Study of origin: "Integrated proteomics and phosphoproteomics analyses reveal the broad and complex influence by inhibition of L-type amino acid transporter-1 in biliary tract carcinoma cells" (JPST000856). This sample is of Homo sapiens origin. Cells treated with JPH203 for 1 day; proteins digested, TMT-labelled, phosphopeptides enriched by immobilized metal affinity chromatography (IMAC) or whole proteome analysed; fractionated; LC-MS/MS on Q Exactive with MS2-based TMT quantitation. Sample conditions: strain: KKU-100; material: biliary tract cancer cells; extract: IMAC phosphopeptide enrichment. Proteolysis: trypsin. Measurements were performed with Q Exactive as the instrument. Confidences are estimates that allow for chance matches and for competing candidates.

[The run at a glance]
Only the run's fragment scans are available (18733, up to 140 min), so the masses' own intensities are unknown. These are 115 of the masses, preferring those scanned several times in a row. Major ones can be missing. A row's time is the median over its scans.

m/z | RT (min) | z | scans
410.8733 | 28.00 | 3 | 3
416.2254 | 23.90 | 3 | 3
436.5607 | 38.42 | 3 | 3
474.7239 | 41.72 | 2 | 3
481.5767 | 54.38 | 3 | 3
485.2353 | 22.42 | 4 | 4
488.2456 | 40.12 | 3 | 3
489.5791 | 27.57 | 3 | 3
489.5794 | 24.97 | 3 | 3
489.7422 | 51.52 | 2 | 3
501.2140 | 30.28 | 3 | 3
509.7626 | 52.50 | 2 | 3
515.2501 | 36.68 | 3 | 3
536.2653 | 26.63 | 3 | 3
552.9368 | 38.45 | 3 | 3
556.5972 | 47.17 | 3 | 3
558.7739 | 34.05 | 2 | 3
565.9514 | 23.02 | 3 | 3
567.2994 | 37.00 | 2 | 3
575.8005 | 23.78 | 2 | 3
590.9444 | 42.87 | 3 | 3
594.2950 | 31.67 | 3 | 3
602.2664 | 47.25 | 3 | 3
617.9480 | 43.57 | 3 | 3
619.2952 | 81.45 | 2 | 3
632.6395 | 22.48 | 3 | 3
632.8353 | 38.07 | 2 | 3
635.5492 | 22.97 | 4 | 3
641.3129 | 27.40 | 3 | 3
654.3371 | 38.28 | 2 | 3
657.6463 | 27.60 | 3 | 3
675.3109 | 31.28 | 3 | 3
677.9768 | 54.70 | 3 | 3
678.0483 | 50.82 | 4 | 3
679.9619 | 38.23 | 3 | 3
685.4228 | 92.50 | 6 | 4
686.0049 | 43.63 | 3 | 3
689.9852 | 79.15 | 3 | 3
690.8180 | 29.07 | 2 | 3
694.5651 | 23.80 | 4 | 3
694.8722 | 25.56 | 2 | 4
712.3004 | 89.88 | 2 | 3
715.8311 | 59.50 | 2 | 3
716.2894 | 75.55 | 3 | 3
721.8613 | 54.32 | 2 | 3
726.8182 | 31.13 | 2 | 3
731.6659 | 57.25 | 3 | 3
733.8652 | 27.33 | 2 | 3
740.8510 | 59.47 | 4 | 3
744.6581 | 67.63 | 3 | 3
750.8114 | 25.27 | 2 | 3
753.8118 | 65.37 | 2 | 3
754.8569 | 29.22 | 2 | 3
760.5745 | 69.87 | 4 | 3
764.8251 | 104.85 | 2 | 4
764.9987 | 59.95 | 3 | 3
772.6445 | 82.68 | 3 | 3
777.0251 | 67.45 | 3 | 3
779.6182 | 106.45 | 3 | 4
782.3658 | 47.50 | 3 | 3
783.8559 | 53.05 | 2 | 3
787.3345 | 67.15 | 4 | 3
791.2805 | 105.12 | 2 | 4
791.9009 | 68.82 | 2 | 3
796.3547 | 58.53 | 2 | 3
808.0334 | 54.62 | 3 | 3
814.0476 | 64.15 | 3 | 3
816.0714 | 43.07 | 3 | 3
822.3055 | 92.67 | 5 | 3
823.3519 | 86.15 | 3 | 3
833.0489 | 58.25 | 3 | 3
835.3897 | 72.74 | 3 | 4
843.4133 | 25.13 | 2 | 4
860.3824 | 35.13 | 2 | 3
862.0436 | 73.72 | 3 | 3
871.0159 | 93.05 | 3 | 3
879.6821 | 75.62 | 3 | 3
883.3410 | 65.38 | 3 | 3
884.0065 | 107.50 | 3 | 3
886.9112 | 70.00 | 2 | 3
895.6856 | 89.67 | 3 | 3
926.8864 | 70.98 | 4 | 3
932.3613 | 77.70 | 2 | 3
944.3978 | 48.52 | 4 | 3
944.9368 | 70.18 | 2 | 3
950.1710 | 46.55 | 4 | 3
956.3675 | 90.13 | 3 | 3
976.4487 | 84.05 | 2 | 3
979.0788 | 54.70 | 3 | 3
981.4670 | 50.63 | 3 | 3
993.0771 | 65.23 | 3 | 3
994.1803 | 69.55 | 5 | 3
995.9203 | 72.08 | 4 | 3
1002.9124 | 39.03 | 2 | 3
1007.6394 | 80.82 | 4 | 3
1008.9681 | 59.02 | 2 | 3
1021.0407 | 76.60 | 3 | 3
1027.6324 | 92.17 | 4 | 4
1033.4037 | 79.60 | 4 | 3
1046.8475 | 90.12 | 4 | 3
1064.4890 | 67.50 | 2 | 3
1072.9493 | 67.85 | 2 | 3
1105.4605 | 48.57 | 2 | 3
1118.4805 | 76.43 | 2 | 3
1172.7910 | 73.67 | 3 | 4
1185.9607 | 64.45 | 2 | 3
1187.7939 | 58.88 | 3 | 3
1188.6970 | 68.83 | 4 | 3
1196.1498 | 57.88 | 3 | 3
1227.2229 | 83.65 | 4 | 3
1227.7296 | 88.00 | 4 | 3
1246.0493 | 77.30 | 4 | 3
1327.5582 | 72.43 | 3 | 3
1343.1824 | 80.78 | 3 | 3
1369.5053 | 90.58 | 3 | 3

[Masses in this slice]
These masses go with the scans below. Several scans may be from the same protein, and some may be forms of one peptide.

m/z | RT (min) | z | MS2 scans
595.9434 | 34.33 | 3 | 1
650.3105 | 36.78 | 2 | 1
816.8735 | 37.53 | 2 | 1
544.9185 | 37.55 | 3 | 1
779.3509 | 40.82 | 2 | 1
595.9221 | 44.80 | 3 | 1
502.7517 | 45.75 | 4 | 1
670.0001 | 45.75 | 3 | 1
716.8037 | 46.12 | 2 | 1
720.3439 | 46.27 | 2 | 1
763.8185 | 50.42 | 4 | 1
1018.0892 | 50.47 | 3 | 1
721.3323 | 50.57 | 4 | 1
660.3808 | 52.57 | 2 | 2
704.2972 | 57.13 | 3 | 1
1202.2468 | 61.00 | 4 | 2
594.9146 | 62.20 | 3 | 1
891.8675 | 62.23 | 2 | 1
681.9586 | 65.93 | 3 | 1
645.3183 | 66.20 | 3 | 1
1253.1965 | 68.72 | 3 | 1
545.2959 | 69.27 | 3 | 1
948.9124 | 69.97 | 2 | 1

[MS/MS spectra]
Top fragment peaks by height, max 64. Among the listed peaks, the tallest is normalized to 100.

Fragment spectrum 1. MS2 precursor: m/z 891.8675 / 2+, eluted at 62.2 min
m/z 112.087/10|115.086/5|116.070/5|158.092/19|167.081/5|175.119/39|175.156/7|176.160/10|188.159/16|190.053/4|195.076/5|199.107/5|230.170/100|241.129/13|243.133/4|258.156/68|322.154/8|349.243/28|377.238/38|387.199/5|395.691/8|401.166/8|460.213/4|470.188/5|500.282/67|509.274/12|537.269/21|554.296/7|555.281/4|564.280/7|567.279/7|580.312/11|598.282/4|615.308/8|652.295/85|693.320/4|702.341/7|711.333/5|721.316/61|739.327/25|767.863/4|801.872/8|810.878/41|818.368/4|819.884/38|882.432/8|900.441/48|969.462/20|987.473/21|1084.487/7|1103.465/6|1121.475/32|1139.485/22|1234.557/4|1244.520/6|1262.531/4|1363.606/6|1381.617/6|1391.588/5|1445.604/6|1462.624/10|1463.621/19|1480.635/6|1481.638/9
First choice: [+229.1629]-FC[+57.0215]DSPTS[+79.9663]DLEM[+15.9949]R, low, 50%; or [+229.1629]-FC[+57.0215]DSPT[+79.9663]SDLEM[+15.9949]R, low, 40%; or [+229.1629]-FC[+57.0215]DS[+79.9663]PTSDLEM[+15.9949]R, very low, 10%
Localization is not certain.
From: Zinc finger protein 609 (ZNF609, O15014)
Matched peaks, assuming the first: 230.170 = intact tag; 652.295 = b3; 258.156 = y2-CH4SO; 500.282 = y4-CH4SO; 721.316 = b4-H2O; 175.119 = y1; 377.238 = b1; 1121.475 = b8-H3PO4; 349.243 = a1; 739.327 = b4; 537.269 = b2; 158.092 = y1-NH3; 509.274 = a2; 112.087 = immonium R-NH3; 615.308 = y5-CH4SO; 322.154 = y2; 401.166 = int(DSPT); 564.280 = y4; 1363.606 = b10-H3PO4; 387.199 = y3-CH4SO; 711.333 = a4; 1234.557 = b9-H3PO4; 818.368 = b5-H2O

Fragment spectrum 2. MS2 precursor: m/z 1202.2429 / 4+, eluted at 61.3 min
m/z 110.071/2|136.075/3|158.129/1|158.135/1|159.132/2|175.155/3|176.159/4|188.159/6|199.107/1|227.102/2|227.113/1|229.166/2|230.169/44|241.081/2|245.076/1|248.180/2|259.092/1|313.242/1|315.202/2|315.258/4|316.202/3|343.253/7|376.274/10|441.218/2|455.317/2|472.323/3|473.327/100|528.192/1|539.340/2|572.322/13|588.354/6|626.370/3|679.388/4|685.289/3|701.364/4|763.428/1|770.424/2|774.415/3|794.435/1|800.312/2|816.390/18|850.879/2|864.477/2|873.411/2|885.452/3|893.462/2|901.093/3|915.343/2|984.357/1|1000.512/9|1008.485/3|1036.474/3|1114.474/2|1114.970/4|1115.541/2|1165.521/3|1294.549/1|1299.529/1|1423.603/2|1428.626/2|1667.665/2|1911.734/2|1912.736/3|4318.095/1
First choice: [+229.1629]-LGGDEDGYEEEEDENS[+79.9663]RQSEDDDS[+79.9663]ETEK[+229.1629]PEADDPK[+229.1629], low, 45%; or [+229.1629]-LGGDEDGYEEEEDENSRQS[+79.9663]EDDDS[+79.9663]ETEK[+229.1629]PEADDPK[+229.1629], low, 45%
Localization is not certain.
From: SAP30-binding protein (SAP30BP, Q9UHR5)
Matched peaks, assuming the first: 473.327 = y2; 230.169 = intact tag; 816.390 = b6; 572.322 = b4; 376.274 = y1; 1000.512 = y7; 343.253 = b1; 588.354 = y3; 315.258 = a1; 679.388 = y8²⁺; 701.364 = b5; 885.452 = y6-H2O; 1008.485 = y14-H3PO4²⁺; 136.075 = immonium Y; 1165.521 = b9; 1036.474 = b8; 774.415 = y5; 1667.665 = b13; 873.411 = b7; 241.081 = int(EE-H2O); 893.462 = y12-H3PO4²⁺; 227.102 = int(PE); 455.317 = y2-H2O; 1423.603 = b11; 794.435 = y10²⁺; 528.192 = int(PEADD); 245.076 = int(DE); 259.092 = int(EE); 199.107 = int(PE-CO); 1294.549 = b10

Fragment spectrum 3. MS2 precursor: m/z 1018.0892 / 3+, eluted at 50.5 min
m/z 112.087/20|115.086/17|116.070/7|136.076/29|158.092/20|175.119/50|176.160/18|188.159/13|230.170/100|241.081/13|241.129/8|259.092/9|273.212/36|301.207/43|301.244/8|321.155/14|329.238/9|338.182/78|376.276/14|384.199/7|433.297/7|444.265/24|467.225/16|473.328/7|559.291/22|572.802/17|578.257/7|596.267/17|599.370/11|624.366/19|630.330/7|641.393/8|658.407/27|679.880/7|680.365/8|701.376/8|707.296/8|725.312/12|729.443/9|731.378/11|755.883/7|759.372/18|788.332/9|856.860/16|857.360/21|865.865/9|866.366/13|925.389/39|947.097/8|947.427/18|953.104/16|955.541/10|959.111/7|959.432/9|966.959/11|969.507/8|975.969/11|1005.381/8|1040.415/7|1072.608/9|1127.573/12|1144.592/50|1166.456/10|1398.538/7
First choice: [+229.1629]-APSRPYQDTRGS[+79.9663]YGS[+79.9663]DAEEEEYR, low, 40%; or [+229.1629]-APSRPYQDTRGSY[+79.9663]GS[+79.9663]DAEEEEYR, low, 40%; or [+229.1629]-APSRPYQDTRGS[+79.9663]Y[+79.9663]GSDAEEEEYR, very low, 10%
Localization is not certain.
From: Tight junction protein 2 (TJP2, Q9UDY2)
Matched peaks, assuming the first: 230.170 = intact tag; 338.182 = y2; 175.119 = y1; 1144.592 = b8; 301.207 = b1; 925.389 = y7; 273.212 = a1; 136.076 = immonium Y; 158.092 = y1-NH3; 112.087 = immonium R-NH3; 624.366 = b4-NH3; 572.802 = b8²⁺; 596.267 = y4; 467.225 = y3; 321.155 = y2-NH3; 241.081 = int(EE-H2O); 725.312 = y5; 1127.573 = b8-NH3; 1166.456 = y10-H3PO4; 259.092 = int(EE); 641.393 = b4; 701.376 = b10²⁺; 707.296 = y5-H2O; 578.257 = y4-H2O; 1040.415 = y8

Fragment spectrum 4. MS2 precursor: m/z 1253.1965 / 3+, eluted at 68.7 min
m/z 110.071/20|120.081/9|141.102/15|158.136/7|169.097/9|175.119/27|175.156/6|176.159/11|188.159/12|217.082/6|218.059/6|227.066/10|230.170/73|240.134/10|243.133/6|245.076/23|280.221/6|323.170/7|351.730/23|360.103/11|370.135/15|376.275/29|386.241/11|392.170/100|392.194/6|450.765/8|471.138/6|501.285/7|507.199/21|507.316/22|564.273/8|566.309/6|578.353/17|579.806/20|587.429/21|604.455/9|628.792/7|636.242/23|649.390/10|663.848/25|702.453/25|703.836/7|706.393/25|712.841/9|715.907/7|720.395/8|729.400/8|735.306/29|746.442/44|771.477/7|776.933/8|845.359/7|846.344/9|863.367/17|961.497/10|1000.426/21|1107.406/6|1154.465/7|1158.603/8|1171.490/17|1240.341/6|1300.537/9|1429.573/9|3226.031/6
First choice: [+229.1629]-K[+229.1629]DS[+79.9663]EEEVS[+79.9663]LLGS[+79.9663]QDIEEGNHQVEDGC[+57.0215]R, very high, 99%
From: V-type proton ATPase 116 kDa subunit a 2 (ATP6V0A2, Q9Y487)
Matched peaks: 392.170 = y3; 230.170 = intact tag; 735.306 = y6; 175.119 = y1; 702.453 = b2; 636.242 = y5; 245.076 = int(ED); 351.730 = b2²⁺; 1000.426 = y8; 587.429 = b1; 507.199 = y4; 110.071 = immonium H; 579.806 = b6-H3PO4²⁺; 1171.490 = y10; 863.367 = y7; 386.241 = b3-H3PO4²⁺; 227.066 = int(ED-H2O); 1300.537 = y11; 846.344 = y7-NH3; 712.841 = b8-H3PO4²⁺; 1429.573 = y12; 564.273 = b5²⁺; 450.765 = b4-H3PO4²⁺; 1158.603 = b6-H3PO4; 845.359 = y7-H2O; 628.792 = b6²⁺; 771.477 = b3-H3PO4; 1154.465 = y10-NH3; 218.059 = int(GC[+57.0215]); 243.133 = int(IE); 217.082 = int(ED-CO)

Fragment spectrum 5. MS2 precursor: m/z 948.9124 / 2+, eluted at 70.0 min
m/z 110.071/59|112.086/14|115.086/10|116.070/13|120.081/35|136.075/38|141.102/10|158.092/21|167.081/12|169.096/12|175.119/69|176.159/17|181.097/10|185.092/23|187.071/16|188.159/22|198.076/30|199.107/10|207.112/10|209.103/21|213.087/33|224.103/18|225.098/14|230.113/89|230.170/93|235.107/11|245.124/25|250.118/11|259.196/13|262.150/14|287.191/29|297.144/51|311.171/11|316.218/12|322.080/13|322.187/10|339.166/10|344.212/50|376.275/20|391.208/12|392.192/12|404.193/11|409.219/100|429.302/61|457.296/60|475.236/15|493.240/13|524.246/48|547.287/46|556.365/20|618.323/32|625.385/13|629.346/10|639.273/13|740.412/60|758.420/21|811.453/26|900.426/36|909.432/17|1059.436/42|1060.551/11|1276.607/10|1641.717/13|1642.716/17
First choice: [+229.1629]-GGLVS[+79.9663]DAYGEDDFSR, very high, 99%
From: SAP30-binding protein (SAP30BP, Q9UHR5)
Matched peaks: 409.219 = y3; 230.170 = intact tag; 175.119 = y1; 429.302 = a3; 740.412 = b6-H3PO4; 457.296 = b3; 344.212 = b2; 524.246 = y4; 1059.436 = y9; 136.075 = immonium Y; 120.081 = immonium F; 287.191 = b1; 811.453 = b7-H3PO4; 245.124 = y2-NH3; 158.092 = y1-NH3; 556.365 = b4; 909.432 = b7; 187.071 = int(DA); 112.086 = immonium R-NH3; 262.150 = y2; 259.196 = a1; 625.385 = b5-H3PO4; 639.273 = y5; 392.192 = y3-NH3; 391.208 = y3-H2O; 316.218 = a2; 235.107 = int(AY); 207.112 = int(AY-CO)

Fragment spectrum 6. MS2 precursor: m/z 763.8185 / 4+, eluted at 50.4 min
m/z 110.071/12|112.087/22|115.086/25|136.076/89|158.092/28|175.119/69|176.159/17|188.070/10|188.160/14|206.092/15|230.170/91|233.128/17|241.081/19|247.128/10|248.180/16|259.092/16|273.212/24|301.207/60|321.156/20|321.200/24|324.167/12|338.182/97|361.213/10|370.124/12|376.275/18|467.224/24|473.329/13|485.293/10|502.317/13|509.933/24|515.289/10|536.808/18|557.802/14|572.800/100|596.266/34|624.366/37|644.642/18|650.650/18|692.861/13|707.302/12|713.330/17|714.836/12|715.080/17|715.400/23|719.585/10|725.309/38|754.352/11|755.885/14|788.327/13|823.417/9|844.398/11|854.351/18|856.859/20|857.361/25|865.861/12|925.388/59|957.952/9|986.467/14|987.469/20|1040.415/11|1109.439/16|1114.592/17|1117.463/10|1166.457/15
First choice: [+229.1629]-APSRPYQDTRGS[+79.9663]YGS[+79.9663]DAEEEEYR, low, 40%; or [+229.1629]-APSRPYQDT[+79.9663]RGSYGS[+79.9663]DAEEEEYR, low, 40%; or [+229.1629]-APSRPYQDTRGSY[+79.9663]GS[+79.9663]DAEEEEYR, very low, 10%
Localization is not certain.
From: Tight junction protein 2 (TJP2, Q9UDY2)
Matched peaks, assuming the first: 572.800 = b8²⁺; 338.182 = y2; 230.170 = intact tag; 136.076 = immonium Y; 175.119 = y1; 301.207 = b1; 925.388 = y7; 725.309 = y5; 624.366 = b4-NH3; 596.266 = y4; 158.092 = y1-NH3; 467.224 = y3; 321.200 = b4²⁺; 273.212 = a1; 112.087 = immonium R-NH3; 321.156 = y2-NH3; 241.081 = int(EE-H2O); 854.351 = y6; 1109.439 = y9-H3PO4; 259.092 = int(EE); 1166.457 = y10-H3PO4; 692.861 = b10-NH3²⁺; 707.302 = y5-H2O; 1040.415 = y8; 485.293 = b3; 361.213 = b5-NH3²⁺; 515.289 = b7²⁺

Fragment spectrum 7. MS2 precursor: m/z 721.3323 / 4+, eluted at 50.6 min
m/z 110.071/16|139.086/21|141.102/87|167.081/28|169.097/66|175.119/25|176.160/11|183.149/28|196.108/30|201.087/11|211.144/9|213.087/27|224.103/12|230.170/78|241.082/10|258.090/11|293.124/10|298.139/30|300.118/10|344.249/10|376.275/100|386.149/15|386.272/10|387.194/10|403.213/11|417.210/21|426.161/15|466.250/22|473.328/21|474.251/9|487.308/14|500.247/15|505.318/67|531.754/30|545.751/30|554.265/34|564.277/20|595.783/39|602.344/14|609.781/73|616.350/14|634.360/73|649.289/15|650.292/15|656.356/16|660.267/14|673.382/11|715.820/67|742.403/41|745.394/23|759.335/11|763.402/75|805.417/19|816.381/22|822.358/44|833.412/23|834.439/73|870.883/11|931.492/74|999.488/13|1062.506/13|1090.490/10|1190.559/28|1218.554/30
First choice: [+229.1629]-RSEAC[+57.0215]PC[+57.0215]QPDSGS[+79.9663]PLPAEEEK[+229.1629], very high, 98%
From: Protein scribble homolog (SCRIB, Q14160)
Matched peaks: 376.275 = y1; 141.102 = int(PA-CO); 230.170 = intact tag; 763.402 = y4; 931.492 = y6; 634.360 = y3; 609.781 = b8²⁺; 834.439 = y5; 505.318 = y2; 715.820 = b10²⁺; 169.097 = int(PA); 822.358 = b13-H3PO4²⁺; 298.139 = int(PAE); 545.751 = b7²⁺; 1218.554 = b8; 183.149 = int(PL-CO); 1190.559 = a8; 213.087 = int(PD); 745.394 = y4-H2O; 833.412 = b5; 816.381 = b5-NH3; 466.250 = y6²⁺; 417.210 = b5²⁺; 805.417 = a5; 656.356 = b4-NH3; 386.149 = int(PC[+57.0215]Q); 602.344 = b3; 616.350 = y3-H2O; 487.308 = y2-H2O; 1062.506 = a7; 258.090 = int(C[+57.0215]P); 870.883 = b14-H3PO4²⁺; 673.382 = b4; 201.087 = int(EA); 759.335 = b11²⁺; 386.272 = b1; 1090.490 = b7; 300.118 = int(PDS); 211.144 = int(PL)

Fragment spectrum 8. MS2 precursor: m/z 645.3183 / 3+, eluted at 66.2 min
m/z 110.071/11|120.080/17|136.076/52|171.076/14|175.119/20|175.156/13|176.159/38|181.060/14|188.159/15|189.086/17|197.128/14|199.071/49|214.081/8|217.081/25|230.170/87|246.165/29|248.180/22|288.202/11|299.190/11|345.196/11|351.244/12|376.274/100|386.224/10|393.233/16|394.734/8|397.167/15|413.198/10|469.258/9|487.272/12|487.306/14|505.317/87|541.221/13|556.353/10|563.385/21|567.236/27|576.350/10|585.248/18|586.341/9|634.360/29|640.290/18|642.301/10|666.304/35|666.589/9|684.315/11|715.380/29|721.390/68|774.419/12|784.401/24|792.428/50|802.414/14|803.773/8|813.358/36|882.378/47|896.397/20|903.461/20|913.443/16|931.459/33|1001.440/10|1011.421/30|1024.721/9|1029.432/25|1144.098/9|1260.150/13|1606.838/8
First choice: [+229.1629]-S[+79.9663]STVESEIASEEK[+229.1629], high, 95%
From: Zinc finger and BTB domain-containing protein 1 (ZBTB1, Q9Y2K1)
Matched peaks: 376.274 = y1; 230.170 = intact tag; 505.317 = y2; 721.390 = y4; 792.428 = y5; 199.071 = int(ES-H2O); 882.378 = b6-H2O; 813.358 = b5; 666.304 = b4-H2O; 931.459 = b7-H3PO4; 1011.421 = b7-H2O; 634.360 = y3; 715.380 = b5-H3PO4; 567.236 = b3-H2O; 217.081 = int(ES); 1029.432 = b7; 585.248 = b3; 189.086 = int(ST); 397.167 = b1; 171.076 = int(ST-H2O); 487.306 = y2-H2O; 802.414 = b6-H3PO4; 774.419 = y5-H2O; 487.272 = b3-H3PO4; 684.315 = b4; 386.224 = b2-H3PO4; 1001.440 = a7; 586.341 = b4-H3PO4

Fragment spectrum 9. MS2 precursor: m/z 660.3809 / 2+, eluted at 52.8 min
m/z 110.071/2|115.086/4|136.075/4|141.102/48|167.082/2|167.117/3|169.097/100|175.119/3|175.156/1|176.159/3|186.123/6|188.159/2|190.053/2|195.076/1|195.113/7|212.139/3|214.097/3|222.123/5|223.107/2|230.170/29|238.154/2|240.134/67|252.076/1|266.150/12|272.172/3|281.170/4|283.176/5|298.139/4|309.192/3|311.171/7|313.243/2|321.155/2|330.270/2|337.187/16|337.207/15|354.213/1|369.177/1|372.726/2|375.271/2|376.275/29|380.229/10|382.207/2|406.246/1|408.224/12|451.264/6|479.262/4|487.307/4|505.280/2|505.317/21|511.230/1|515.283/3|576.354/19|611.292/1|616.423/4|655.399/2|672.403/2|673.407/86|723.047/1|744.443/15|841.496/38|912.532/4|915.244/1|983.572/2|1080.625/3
First choice: unassigned

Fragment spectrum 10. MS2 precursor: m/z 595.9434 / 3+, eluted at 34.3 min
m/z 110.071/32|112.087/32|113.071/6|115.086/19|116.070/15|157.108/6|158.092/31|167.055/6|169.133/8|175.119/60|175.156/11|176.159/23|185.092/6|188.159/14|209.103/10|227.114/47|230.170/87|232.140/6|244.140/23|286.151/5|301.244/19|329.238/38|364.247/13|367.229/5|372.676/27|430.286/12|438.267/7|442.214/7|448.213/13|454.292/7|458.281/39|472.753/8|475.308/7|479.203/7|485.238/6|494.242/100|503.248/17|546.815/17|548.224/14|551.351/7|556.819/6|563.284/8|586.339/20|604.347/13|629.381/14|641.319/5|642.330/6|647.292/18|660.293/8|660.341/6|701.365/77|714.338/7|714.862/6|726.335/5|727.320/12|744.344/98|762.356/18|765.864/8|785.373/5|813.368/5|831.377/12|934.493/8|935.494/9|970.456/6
First choice: [+229.1629]-VEQN[+0.9840]S[+79.9663]RPVSC[+57.0215]SGR, moderate, 75%; or [+229.1629]-VEQNSRPVS[+79.9663]C[+57.0215]SGR with an M+1 precursor, very low, 10%
From: Actin nucleation-promoting factor WASL (WASL, O00401)
Matched peaks, assuming the first: 494.242 = y9-H3PO4²⁺; 744.344 = y7-H2O; 230.170 = intact tag; 701.365 = b4; 175.119 = y1; 458.281 = b2; 329.238 = b1; 112.087 = immonium R-NH3; 158.092 = y1-NH3; 372.676 = y7-H2O²⁺; 586.339 = b3; 301.244 = a1; 762.356 = y7; 647.292 = y6-H2O; 548.224 = y5-H2O; 430.286 = a2; 563.284 = precursor-H3PO4³⁺; 479.203 = y4; 157.108 = y1-H2O; 232.140 = y2

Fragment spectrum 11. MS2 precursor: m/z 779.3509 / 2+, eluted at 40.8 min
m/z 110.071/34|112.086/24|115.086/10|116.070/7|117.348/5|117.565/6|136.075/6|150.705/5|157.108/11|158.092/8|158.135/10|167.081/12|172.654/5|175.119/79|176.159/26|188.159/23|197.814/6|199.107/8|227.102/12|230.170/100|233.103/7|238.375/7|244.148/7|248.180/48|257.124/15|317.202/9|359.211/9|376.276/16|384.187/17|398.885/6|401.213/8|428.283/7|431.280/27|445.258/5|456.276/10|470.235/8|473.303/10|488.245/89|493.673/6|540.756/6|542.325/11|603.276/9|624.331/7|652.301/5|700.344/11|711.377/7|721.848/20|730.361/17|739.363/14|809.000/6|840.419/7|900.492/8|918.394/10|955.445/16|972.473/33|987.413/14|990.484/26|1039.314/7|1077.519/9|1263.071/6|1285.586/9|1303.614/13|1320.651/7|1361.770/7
First choice: [+229.1629]-SRS[+79.9663]WEDSPER, very high, 99%
From: Tight junction protein 2 (TJP2, Q9UDY2)
Matched peaks: 230.170 = intact tag; 488.245 = y4; 175.119 = y1; 972.473 = b6-H3PO4; 112.086 = immonium R-NH3; 384.187 = y3-NH3; 730.361 = precursor-H3PO4²⁺; 987.413 = y8-H3PO4; 542.325 = b3-H3PO4; 157.108 = y1-H2O; 473.303 = b2; 918.394 = y7; 456.276 = b2-NH3; 603.276 = y5; 317.202 = b1; 470.235 = y4-H2O; 401.213 = y3; 158.092 = y1-NH3

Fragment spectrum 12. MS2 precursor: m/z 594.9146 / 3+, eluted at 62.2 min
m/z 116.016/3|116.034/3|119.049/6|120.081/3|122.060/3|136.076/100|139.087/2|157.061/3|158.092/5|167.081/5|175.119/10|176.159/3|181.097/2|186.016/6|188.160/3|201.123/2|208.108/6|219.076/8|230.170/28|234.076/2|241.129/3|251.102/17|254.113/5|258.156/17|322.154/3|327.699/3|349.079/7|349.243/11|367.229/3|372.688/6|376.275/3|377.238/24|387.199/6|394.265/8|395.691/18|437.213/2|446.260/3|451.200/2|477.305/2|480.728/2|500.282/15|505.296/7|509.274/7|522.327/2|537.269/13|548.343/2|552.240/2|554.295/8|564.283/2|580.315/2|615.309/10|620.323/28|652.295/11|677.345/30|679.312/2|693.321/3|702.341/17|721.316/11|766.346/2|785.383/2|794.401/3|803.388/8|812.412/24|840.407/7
First choice: [+229.1629]-FC[+57.0215]DS[+79.9663]PTSDLEM[+15.9949]R, high, 85%; or [+229.1629]-FC[+57.0215]DSPT[+79.9663]SDLEM[+15.9949]R, very low, 10%
Localization is not certain.
From: Zinc finger protein 609 (ZNF609, O15014)
Matched peaks, assuming the first: 230.170 = intact tag; 377.238 = b1; 702.341 = y6-CH4SO; 258.156 = y2-CH4SO; 500.282 = y4-CH4SO; 537.269 = b2; 721.316 = b4-H3PO4; 349.243 = a1; 652.295 = b3; 175.119 = y1; 615.309 = y5-CH4SO; 803.388 = y7-CH4SO; 509.274 = a2; 387.199 = y3-CH4SO; 158.092 = y1-NH3; 322.154 = y2; 120.081 = immonium F; 679.312 = y5; 766.346 = y6; 451.200 = y3; 564.283 = y4

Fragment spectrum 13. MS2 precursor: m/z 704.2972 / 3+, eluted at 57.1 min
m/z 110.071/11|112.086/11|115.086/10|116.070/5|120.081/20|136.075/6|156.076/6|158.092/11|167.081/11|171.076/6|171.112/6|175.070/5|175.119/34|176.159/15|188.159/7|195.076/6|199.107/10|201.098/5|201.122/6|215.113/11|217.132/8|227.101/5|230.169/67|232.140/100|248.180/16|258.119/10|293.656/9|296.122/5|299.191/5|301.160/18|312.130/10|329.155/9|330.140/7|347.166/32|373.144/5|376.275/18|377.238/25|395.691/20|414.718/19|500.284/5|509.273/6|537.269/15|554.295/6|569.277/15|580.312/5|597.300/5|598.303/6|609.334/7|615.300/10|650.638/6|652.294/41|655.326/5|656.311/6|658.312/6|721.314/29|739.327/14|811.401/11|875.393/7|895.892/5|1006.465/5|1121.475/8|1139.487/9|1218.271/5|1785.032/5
Against scan 12, the neutral mass is about 328.15 Da heavier. Shared peaks include that scan's b1, b2, b3 and y1.
First choice: [+229.1629]-FC[+57.0215]DSPT[+79.9663]SDLEM[+15.9949]RN[+0.9840]GR, high, 90%
From: Zinc finger protein 609 (ZNF609, O15014)
Matched peaks: 232.140 = y2; 230.169 = intact tag; 652.294 = b3; 175.119 = y1; 347.166 = y3; 721.314 = b4-H2O; 377.238 = b1; 120.081 = immonium F; 537.269 = b2; 739.327 = b4; 112.086 = immonium R-NH3; 215.113 = y2-NH3; 158.092 = y1-NH3; 329.155 = y3-H2O; 1121.475 = b8-H3PO4; 330.140 = y3-NH3; 509.273 = a2

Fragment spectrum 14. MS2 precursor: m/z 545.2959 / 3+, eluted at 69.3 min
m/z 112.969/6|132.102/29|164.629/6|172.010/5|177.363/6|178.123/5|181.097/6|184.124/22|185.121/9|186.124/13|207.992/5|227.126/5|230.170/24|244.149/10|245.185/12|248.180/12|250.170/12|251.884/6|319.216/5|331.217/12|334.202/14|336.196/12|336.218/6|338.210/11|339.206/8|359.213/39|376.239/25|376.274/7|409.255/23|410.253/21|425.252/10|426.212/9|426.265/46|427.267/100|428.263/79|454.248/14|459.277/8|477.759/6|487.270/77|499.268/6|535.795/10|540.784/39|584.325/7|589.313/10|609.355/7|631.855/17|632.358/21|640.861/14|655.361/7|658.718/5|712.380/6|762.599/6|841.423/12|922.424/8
First choice: [+229.1629]-EQPAGERT[+79.9663]PLLL with an M+1 precursor, very high, 99%
From: Transmembrane 7 superfamily member 3 (TM7SF3, Q9NS93)
Matched peaks: 487.270 = b2; 540.784 = b8-H3PO4²⁺; 359.213 = b1; 132.102 = y1; 230.170 = intact tag; 331.217 = a1; 841.423 = b6; 245.185 = y2; 589.313 = b9-H3PO4²⁺; 459.277 = a2; 655.361 = b4; 584.325 = b3; 499.268 = b7²⁺; 712.380 = b5

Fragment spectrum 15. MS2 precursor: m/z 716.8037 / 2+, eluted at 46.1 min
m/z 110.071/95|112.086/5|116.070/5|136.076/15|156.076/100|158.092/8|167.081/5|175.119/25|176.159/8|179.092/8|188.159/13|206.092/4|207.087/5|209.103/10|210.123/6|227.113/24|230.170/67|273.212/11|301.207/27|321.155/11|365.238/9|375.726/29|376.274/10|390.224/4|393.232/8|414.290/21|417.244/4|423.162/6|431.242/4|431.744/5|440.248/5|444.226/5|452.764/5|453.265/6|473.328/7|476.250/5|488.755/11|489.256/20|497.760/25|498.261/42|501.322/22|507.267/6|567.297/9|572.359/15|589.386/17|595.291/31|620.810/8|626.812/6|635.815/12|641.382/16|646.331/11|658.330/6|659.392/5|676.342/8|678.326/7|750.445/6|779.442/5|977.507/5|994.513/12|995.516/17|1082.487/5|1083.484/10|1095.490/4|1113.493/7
First choice: [+229.1629]-YSDM[+15.9949]S[+79.9663]SVYR, low, 50%; or [+229.1629]-YSDM[+15.9949]SS[+79.9663]VYR, very low, 35%
Localization is not certain.
From: BMP-2-inducible protein kinase (BMP2K, Q9NSY1)
Matched peaks, assuming the first: 230.170 = intact tag; 595.291 = b3; 175.119 = y1; 136.076 = immonium Y; 321.155 = y2-NH3; 567.297 = a3; 365.238 = a1; 393.232 = b1; 158.092 = y1-NH3; 678.326 = b4-CH4SO; 112.086 = immonium R-NH3

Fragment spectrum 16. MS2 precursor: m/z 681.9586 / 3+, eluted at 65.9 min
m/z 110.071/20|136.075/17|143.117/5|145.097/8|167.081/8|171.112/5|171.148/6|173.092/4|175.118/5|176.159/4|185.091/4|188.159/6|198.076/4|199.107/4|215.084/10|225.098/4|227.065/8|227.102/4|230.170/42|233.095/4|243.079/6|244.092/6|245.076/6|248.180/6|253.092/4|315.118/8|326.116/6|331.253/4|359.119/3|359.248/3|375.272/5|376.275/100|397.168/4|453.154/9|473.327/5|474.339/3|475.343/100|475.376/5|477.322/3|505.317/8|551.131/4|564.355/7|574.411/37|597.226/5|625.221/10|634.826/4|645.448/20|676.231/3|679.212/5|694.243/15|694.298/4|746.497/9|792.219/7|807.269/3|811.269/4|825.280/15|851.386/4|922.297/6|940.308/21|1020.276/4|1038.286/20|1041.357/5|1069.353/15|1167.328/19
First choice: [+42.0106]-SDQDHS[+79.9663]MDEMTAVVK[+229.1629], very high, 98%
From: Transcription factor Sp1 (SP1, P08047)
Matched peaks: 376.275 = y1; 475.343 = y2; 230.170 = intact tag; 574.411 = y3; 940.308 = b8-H3PO4; 110.071 = immonium H; 645.448 = y4; 1038.286 = b8; 1167.328 = b9; 825.280 = b7-H3PO4; 694.243 = b6-H3PO4; 1069.353 = b9-H3PO4; 215.084 = int(MT-H2O); 625.221 = b5; 746.497 = y5; 145.097 = int(TA-CO); 227.065 = b2-H2O; 792.219 = b6; 244.092 = int(DQ); 245.076 = b2; 597.226 = a5; 143.117 = int(AV-CO); 171.112 = int(AV); 173.092 = int(TA); 225.098 = int(DH-CO); 551.131 = int(DHS[+79.9663]M); 253.092 = int(DH); 1020.276 = b8-H2O; 233.095 = int(MT); 359.119 = int(DQD); 359.248 = y1-NH3

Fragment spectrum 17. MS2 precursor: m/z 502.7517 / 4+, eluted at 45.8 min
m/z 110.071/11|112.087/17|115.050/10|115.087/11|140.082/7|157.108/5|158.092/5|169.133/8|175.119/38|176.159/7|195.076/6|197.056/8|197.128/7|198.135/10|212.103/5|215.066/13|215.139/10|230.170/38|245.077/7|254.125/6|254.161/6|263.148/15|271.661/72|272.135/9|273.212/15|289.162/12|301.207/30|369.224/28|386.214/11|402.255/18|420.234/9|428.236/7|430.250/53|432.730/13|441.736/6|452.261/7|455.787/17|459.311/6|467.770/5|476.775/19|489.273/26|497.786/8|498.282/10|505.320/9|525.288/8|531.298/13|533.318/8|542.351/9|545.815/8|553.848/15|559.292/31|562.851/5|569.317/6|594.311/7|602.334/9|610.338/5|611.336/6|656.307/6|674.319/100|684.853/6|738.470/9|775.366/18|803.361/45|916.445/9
First choice: [+229.1629]-AEEDEILNRS[+79.9663]PRNR, very high, 99%
From: Calnexin (CANX, P27824)
Matched peaks: 674.319 = b4; 271.661 = y4²⁺; 430.250 = b2; 803.361 = b5; 230.170 = intact tag; 175.119 = y1; 559.292 = b3; 301.207 = b1; 402.255 = a2; 775.366 = a5; 112.087 = immonium R-NH3; 263.148 = y4-NH3²⁺; 273.212 = a1; 531.298 = a3; 289.162 = y2; 272.135 = y2-NH3; 916.445 = b6; 497.786 = y8-H3PO4²⁺; 525.288 = y4-NH3; 428.236 = y3-NH3; 245.077 = int(ED); 594.311 = y9-H2O²⁺; 684.853 = b10-H3PO4²⁺; 611.336 = y5-H3PO4; 656.307 = b4-H2O; 254.161 = int(PR); 157.108 = y1-H2O; 158.092 = y1-NH3

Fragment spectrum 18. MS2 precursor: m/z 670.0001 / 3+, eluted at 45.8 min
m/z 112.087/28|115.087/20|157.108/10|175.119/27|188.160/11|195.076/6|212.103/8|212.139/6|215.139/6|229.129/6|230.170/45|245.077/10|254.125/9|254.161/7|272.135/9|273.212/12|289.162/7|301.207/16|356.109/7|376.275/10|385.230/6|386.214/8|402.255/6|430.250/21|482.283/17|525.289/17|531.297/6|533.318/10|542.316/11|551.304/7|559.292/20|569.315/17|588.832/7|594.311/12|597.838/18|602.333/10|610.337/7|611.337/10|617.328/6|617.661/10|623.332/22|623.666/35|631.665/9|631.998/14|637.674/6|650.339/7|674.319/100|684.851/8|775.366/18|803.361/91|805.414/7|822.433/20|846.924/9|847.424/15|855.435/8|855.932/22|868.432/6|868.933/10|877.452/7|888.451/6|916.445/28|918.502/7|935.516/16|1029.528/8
The same neutral mass as scan 17, in a different charge state and at about the same time. The peaks in common include that scan's b1, b2, b3, b4, b5, b6, y1 and y2.
First choice: [+229.1629]-AEEDEILNRS[+79.9663]PRNR, very high, 99%
From: Calnexin (CANX, P27824)
Matched peaks: 674.319 = b4; 803.361 = b5; 230.170 = intact tag; 112.087 = immonium R-NH3; 916.445 = b6; 175.119 = y1; 430.250 = b2; 559.292 = b3; 775.366 = a5; 525.289 = y4-NH3; 301.207 = b1; 273.212 = a1; 594.311 = y9-H2O²⁺; 542.316 = y4; 157.108 = y1-H2O; 611.337 = y5-H3PO4; 245.077 = int(ED); 272.135 = y2-NH3; 684.851 = b10-H3PO4²⁺; 1029.528 = b7; 650.339 = b9²⁺; 289.162 = y2; 254.161 = int(PR); 402.255 = a2; 531.297 = a3; 888.451 = a6

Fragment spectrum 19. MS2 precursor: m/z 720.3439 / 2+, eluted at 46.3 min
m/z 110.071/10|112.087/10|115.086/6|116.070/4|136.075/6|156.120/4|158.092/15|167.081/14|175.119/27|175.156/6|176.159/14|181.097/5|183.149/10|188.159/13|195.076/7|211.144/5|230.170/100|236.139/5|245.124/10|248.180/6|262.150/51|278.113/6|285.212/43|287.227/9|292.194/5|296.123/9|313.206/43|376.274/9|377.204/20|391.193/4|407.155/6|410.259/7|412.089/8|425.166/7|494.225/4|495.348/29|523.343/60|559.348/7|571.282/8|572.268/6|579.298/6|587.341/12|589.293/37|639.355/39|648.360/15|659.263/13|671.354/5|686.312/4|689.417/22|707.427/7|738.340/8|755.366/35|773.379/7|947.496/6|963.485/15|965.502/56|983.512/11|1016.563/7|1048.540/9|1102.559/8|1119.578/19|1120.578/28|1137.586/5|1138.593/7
First choice: [+229.1629]-M[+15.9949]PLPS[+79.9663]PTESR, very high, 99%
From: Centriole and centriolar satellite protein OFD1 (OFD1, O75665)
Matched peaks: 230.170 = intact tag; 523.343 = b3-CH4SO; 965.502 = y9-H3PO4; 262.150 = y2; 589.293 = y5; 755.366 = y7-H3PO4; 175.119 = y1; 377.204 = b1; 158.092 = y1-NH3; 587.341 = b3; 245.124 = y2-NH3; 112.087 = immonium R-NH3; 571.282 = y5-H2O; 410.259 = b2-CH4SO; 559.348 = a3; 572.268 = y5-NH3; 671.354 = precursor-H3PO4²⁺; 391.193 = y3

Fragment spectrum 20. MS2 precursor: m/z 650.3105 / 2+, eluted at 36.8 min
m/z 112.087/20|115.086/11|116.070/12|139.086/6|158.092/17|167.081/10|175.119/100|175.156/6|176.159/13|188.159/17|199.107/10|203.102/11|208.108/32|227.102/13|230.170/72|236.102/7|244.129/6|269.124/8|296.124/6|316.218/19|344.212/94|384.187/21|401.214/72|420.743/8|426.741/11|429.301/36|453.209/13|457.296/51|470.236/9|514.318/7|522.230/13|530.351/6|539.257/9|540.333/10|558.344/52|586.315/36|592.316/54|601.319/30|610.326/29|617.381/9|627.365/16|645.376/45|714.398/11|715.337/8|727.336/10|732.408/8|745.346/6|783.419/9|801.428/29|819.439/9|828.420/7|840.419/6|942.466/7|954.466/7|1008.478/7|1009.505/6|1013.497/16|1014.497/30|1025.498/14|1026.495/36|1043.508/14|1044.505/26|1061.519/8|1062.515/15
First choice: [+229.1629]-NITSSS[+79.9663]PER, very high, 98%
From: Centriole and centriolar satellite protein OFD1 (OFD1, O75665)
Matched peaks: 175.119 = y1; 344.212 = b1; 230.170 = intact tag; 401.214 = y3; 558.344 = b3; 457.296 = b2; 645.376 = b4; 429.301 = a2; 601.319 = precursor-H3PO4²⁺; 801.428 = b6-H3PO4; 384.187 = y3-NH3; 112.087 = immonium R-NH3; 316.218 = a1; 158.092 = y1-NH3; 627.365 = b4-H2O; 227.102 = int(PE); 714.398 = b5-H2O; 540.333 = b3-H2O; 199.107 = int(PE-CO); 617.381 = a4; 470.236 = y4-H3PO4; 732.408 = b5; 745.346 = y7-H3PO4; 530.351 = a3

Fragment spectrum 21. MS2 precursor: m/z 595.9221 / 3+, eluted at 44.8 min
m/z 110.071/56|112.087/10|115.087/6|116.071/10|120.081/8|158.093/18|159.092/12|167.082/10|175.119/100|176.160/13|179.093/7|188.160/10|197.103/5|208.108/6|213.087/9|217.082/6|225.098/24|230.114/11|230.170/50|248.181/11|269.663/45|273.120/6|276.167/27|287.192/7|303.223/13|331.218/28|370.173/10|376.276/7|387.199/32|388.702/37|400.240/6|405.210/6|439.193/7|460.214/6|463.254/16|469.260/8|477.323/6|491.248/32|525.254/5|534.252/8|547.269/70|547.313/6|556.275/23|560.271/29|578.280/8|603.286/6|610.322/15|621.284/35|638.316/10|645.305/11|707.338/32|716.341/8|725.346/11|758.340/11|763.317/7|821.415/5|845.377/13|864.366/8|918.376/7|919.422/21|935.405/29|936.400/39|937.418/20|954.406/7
First choice: [+229.1629]-TC[+57.0215]S[+79.9663]PWSHSEETR, high, 85%; or [+229.1629]-TC[+57.0215]SPWS[+79.9663]HSEETR, very low, 15%
Localization is not certain.
From: Uncharacterized protein KIAA0232 (KIAA0232, Q92628)
Matched peaks, assuming the first: 175.119 = y1; 110.071 = immonium H; 230.170 = intact tag; 621.284 = y5; 387.199 = y3-H2O; 491.248 = b2; 560.271 = b3-H3PO4; 331.218 = b1; 276.167 = y2; 158.093 = y1-NH3; 463.254 = a2; 303.223 = a1; 845.377 = y7; 159.092 = immonium W; 758.340 = y6; 112.087 = immonium R-NH3; 534.252 = y4; 405.210 = y3

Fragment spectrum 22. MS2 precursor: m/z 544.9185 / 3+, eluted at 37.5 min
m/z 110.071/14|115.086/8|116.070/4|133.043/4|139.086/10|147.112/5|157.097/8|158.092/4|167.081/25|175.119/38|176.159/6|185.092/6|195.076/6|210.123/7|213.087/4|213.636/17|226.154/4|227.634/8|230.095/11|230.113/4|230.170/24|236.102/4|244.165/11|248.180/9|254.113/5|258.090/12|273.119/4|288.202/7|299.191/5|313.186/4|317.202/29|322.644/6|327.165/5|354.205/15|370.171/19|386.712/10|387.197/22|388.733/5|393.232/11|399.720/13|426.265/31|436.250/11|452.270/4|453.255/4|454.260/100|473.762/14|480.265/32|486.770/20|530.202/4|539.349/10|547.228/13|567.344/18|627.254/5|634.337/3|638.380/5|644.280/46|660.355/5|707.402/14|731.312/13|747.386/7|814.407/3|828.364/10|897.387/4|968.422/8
First choice: [+229.1629]-SHIAS[+79.9663]PSPC[+57.0215]PDR, very high, 99%
From: Centriole and centriolar satellite protein OFD1 (OFD1, O75665)
Matched peaks: 454.260 = b2; 644.280 = y5; 175.119 = y1; 426.265 = a2; 317.202 = b1; 167.081 = int(PS-H2O); 230.170 = intact tag; 387.197 = y3; 370.171 = y3-NH3; 567.344 = b3; 354.205 = b5-H3PO4²⁺; 110.071 = immonium H; 707.402 = b5-H3PO4; 731.312 = y6; 547.228 = y4; 258.090 = int(PC[+57.0215]); 436.250 = b2-H2O; 230.095 = int(PC[+57.0215]-CO); 828.364 = y7; 539.349 = a3; 227.634 = b2²⁺; 157.097 = int(PS-CO); 968.422 = y9-H3PO4; 322.644 = y5²⁺; 185.092 = int(PS); 627.254 = y5-NH3; 638.380 = b4; 158.092 = y1-NH3; 530.202 = y4-NH3; 897.387 = y8-H3PO4; 133.043 = immonium C(cam); 213.087 = int(PD); 273.119 = y2-NH3

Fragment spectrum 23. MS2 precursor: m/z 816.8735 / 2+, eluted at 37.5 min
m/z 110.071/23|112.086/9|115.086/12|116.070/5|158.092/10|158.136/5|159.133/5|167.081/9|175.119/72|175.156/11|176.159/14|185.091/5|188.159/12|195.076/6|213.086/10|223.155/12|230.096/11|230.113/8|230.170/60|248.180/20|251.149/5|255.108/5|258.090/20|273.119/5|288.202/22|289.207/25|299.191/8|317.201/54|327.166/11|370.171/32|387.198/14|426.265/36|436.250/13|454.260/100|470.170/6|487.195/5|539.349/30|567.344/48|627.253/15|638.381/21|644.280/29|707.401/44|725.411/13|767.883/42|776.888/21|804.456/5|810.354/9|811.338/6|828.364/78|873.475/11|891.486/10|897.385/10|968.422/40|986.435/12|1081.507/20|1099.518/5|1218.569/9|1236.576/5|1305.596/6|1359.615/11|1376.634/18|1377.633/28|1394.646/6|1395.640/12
Same neutral mass as scan 22, at another charge and at about the same time. The peaks in common include scan 22's b1, b2, b3, b4, y1, y3, y5 and y7.
First choice: [+229.1629]-SHIAS[+79.9663]PSPC[+57.0215]PDR, high, 95%
From: Centriole and centriolar satellite protein OFD1 (OFD1, O75665)
Matched peaks: 454.260 = b2; 828.364 = y7; 175.119 = y1; 230.170 = intact tag; 317.201 = b1; 567.344 = b3; 707.401 = b5-H3PO4; 767.883 = precursor-H3PO4²⁺; 968.422 = y9-H3PO4; 426.265 = a2; 370.171 = y3-NH3; 539.349 = a3; 644.280 = y5; 289.207 = a1; 110.071 = immonium H; 638.381 = b4; 1081.507 = y10-H3PO4; 258.090 = int(PC[+57.0215]); 627.253 = y5-NH3; 387.198 = y3; 436.250 = b2-H2O; 223.155 = int(HI-CO); 230.096 = int(PC[+57.0215]-CO); 213.086 = int(PD); 897.385 = y8-H3PO4; 891.486 = b7-H3PO4; 158.092 = y1-NH3; 1218.569 = y11-H3PO4; 167.081 = int(PS-H2O); 810.354 = y7-H2O; 112.086 = immonium R-NH3; 811.338 = y7-NH3; 470.170 = int(PC[+57.0215]PD); 251.149 = int(HI); 185.091 = int(PS); 273.119 = y2-NH3; 804.456 = b6-H3PO4

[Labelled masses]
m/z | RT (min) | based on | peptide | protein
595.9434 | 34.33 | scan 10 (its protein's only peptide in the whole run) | [+229.1629]-VEQN[+0.9840]S[+79.9663]RPVSC[+57.0215]SGR (modification uncertain) | WASL (rests on one peptide)
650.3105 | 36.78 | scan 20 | [+229.1629]-NITSSS[+79.9663]PER | OFD1
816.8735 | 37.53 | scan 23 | [+229.1629]-SHIAS[+79.9663]PSPC[+57.0215]PDR | OFD1
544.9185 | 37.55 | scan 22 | [+229.1629]-SHIAS[+79.9663]PSPC[+57.0215]PDR | OFD1
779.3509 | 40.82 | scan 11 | [+229.1629]-SRS[+79.9663]WEDSPER | TJP2
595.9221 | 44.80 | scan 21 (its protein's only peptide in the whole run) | [+229.1629]-TC[+57.0215]S[+79.9663]PWSHSEETR (site uncertain) | KIAA0232 (rests on one peptide)
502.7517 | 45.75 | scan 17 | [+229.1629]-AEEDEILNRS[+79.9663]PRNR | CANX
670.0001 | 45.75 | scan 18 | [+229.1629]-AEEDEILNRS[+79.9663]PRNR | CANX
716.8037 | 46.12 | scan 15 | [+229.1629]-YSDM[+15.9949]S[+79.9663]SVYR (site uncertain) | BMP2K
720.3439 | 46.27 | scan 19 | [+229.1629]-M[+15.9949]PLPS[+79.9663]PTESR | OFD1
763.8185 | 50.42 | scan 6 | [+229.1629]-APSRPYQDTRGS[+79.9663]YGS[+79.9663]DAEEEEYR (site uncertain) | TJP2
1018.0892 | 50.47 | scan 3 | [+229.1629]-APSRPYQDTRGS[+79.9663]YGS[+79.9663]DAEEEEYR (site uncertain) | TJP2
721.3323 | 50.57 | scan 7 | [+229.1629]-RSEAC[+57.0215]PC[+57.0215]QPDSGS[+79.9663]PLPAEEEK[+229.1629] | SCRIB
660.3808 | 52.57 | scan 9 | unknown | -
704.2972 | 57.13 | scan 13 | [+229.1629]-FC[+57.0215]DSPT[+79.9663]SDLEM[+15.9949]RN[+0.9840]GR | ZNF609
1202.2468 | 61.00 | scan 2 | [+229.1629]-LGGDEDGYEEEEDENS[+79.9663]RQSEDDDS[+79.9663]ETEK[+229.1629]PEADDPK[+229.1629] (site uncertain) | SAP30BP
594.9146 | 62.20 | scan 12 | [+229.1629]-FC[+57.0215]DS[+79.9663]PTSDLEM[+15.9949]R (site uncertain) | ZNF609
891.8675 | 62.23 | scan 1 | [+229.1629]-FC[+57.0215]DSPTS[+79.9663]DLEM[+15.9949]R (site uncertain) | ZNF609
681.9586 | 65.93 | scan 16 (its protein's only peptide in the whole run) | [+42.0106]-SDQDHS[+79.9663]MDEMTAVVK[+229.1629] | SP1 (rests on one peptide)
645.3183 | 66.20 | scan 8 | [+229.1629]-S[+79.9663]STVESEIASEEK[+229.1629] | ZBTB1
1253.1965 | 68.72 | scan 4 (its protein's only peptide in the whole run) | [+229.1629]-K[+229.1629]DS[+79.9663]EEEVS[+79.9663]LLGS[+79.9663]QDIEEGNHQVEDGC[+57.0215]R | ATP6V0A2 (rests on one peptide)
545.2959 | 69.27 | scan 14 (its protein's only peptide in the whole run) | [+229.1629]-EQPAGERT[+79.9663]PLLL with an M+1 precursor | TM7SF3 (rests on one peptide)
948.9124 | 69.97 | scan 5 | [+229.1629]-GGLVS[+79.9663]DAYGEDDFSR | SAP30BP

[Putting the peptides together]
- Scans 1, 12 and 13: 2 peptides of Zinc finger protein 609 (ZNF609, O15014). These scans cover residues 355-369 of its 1411 residues.
- Scans 2 and 5: 2 peptides of SAP30-binding protein (SAP30BP, Q9UHR5). These scans cover residues 39-88 of its 308 residues.
- Scans 3, 6 and 11: 2 peptides of Tight junction protein 2 (TJP2, Q9UDY2). These scans cover residues 168-177 and 1145-1167 of its 1190 residues.
- Scans 19, 20, 22 and 23: 3 peptides of Centriole and centriolar satellite protein OFD1 (OFD1, O75665). These scans cover residues 681-689 and 758-779 of its 1012 residues.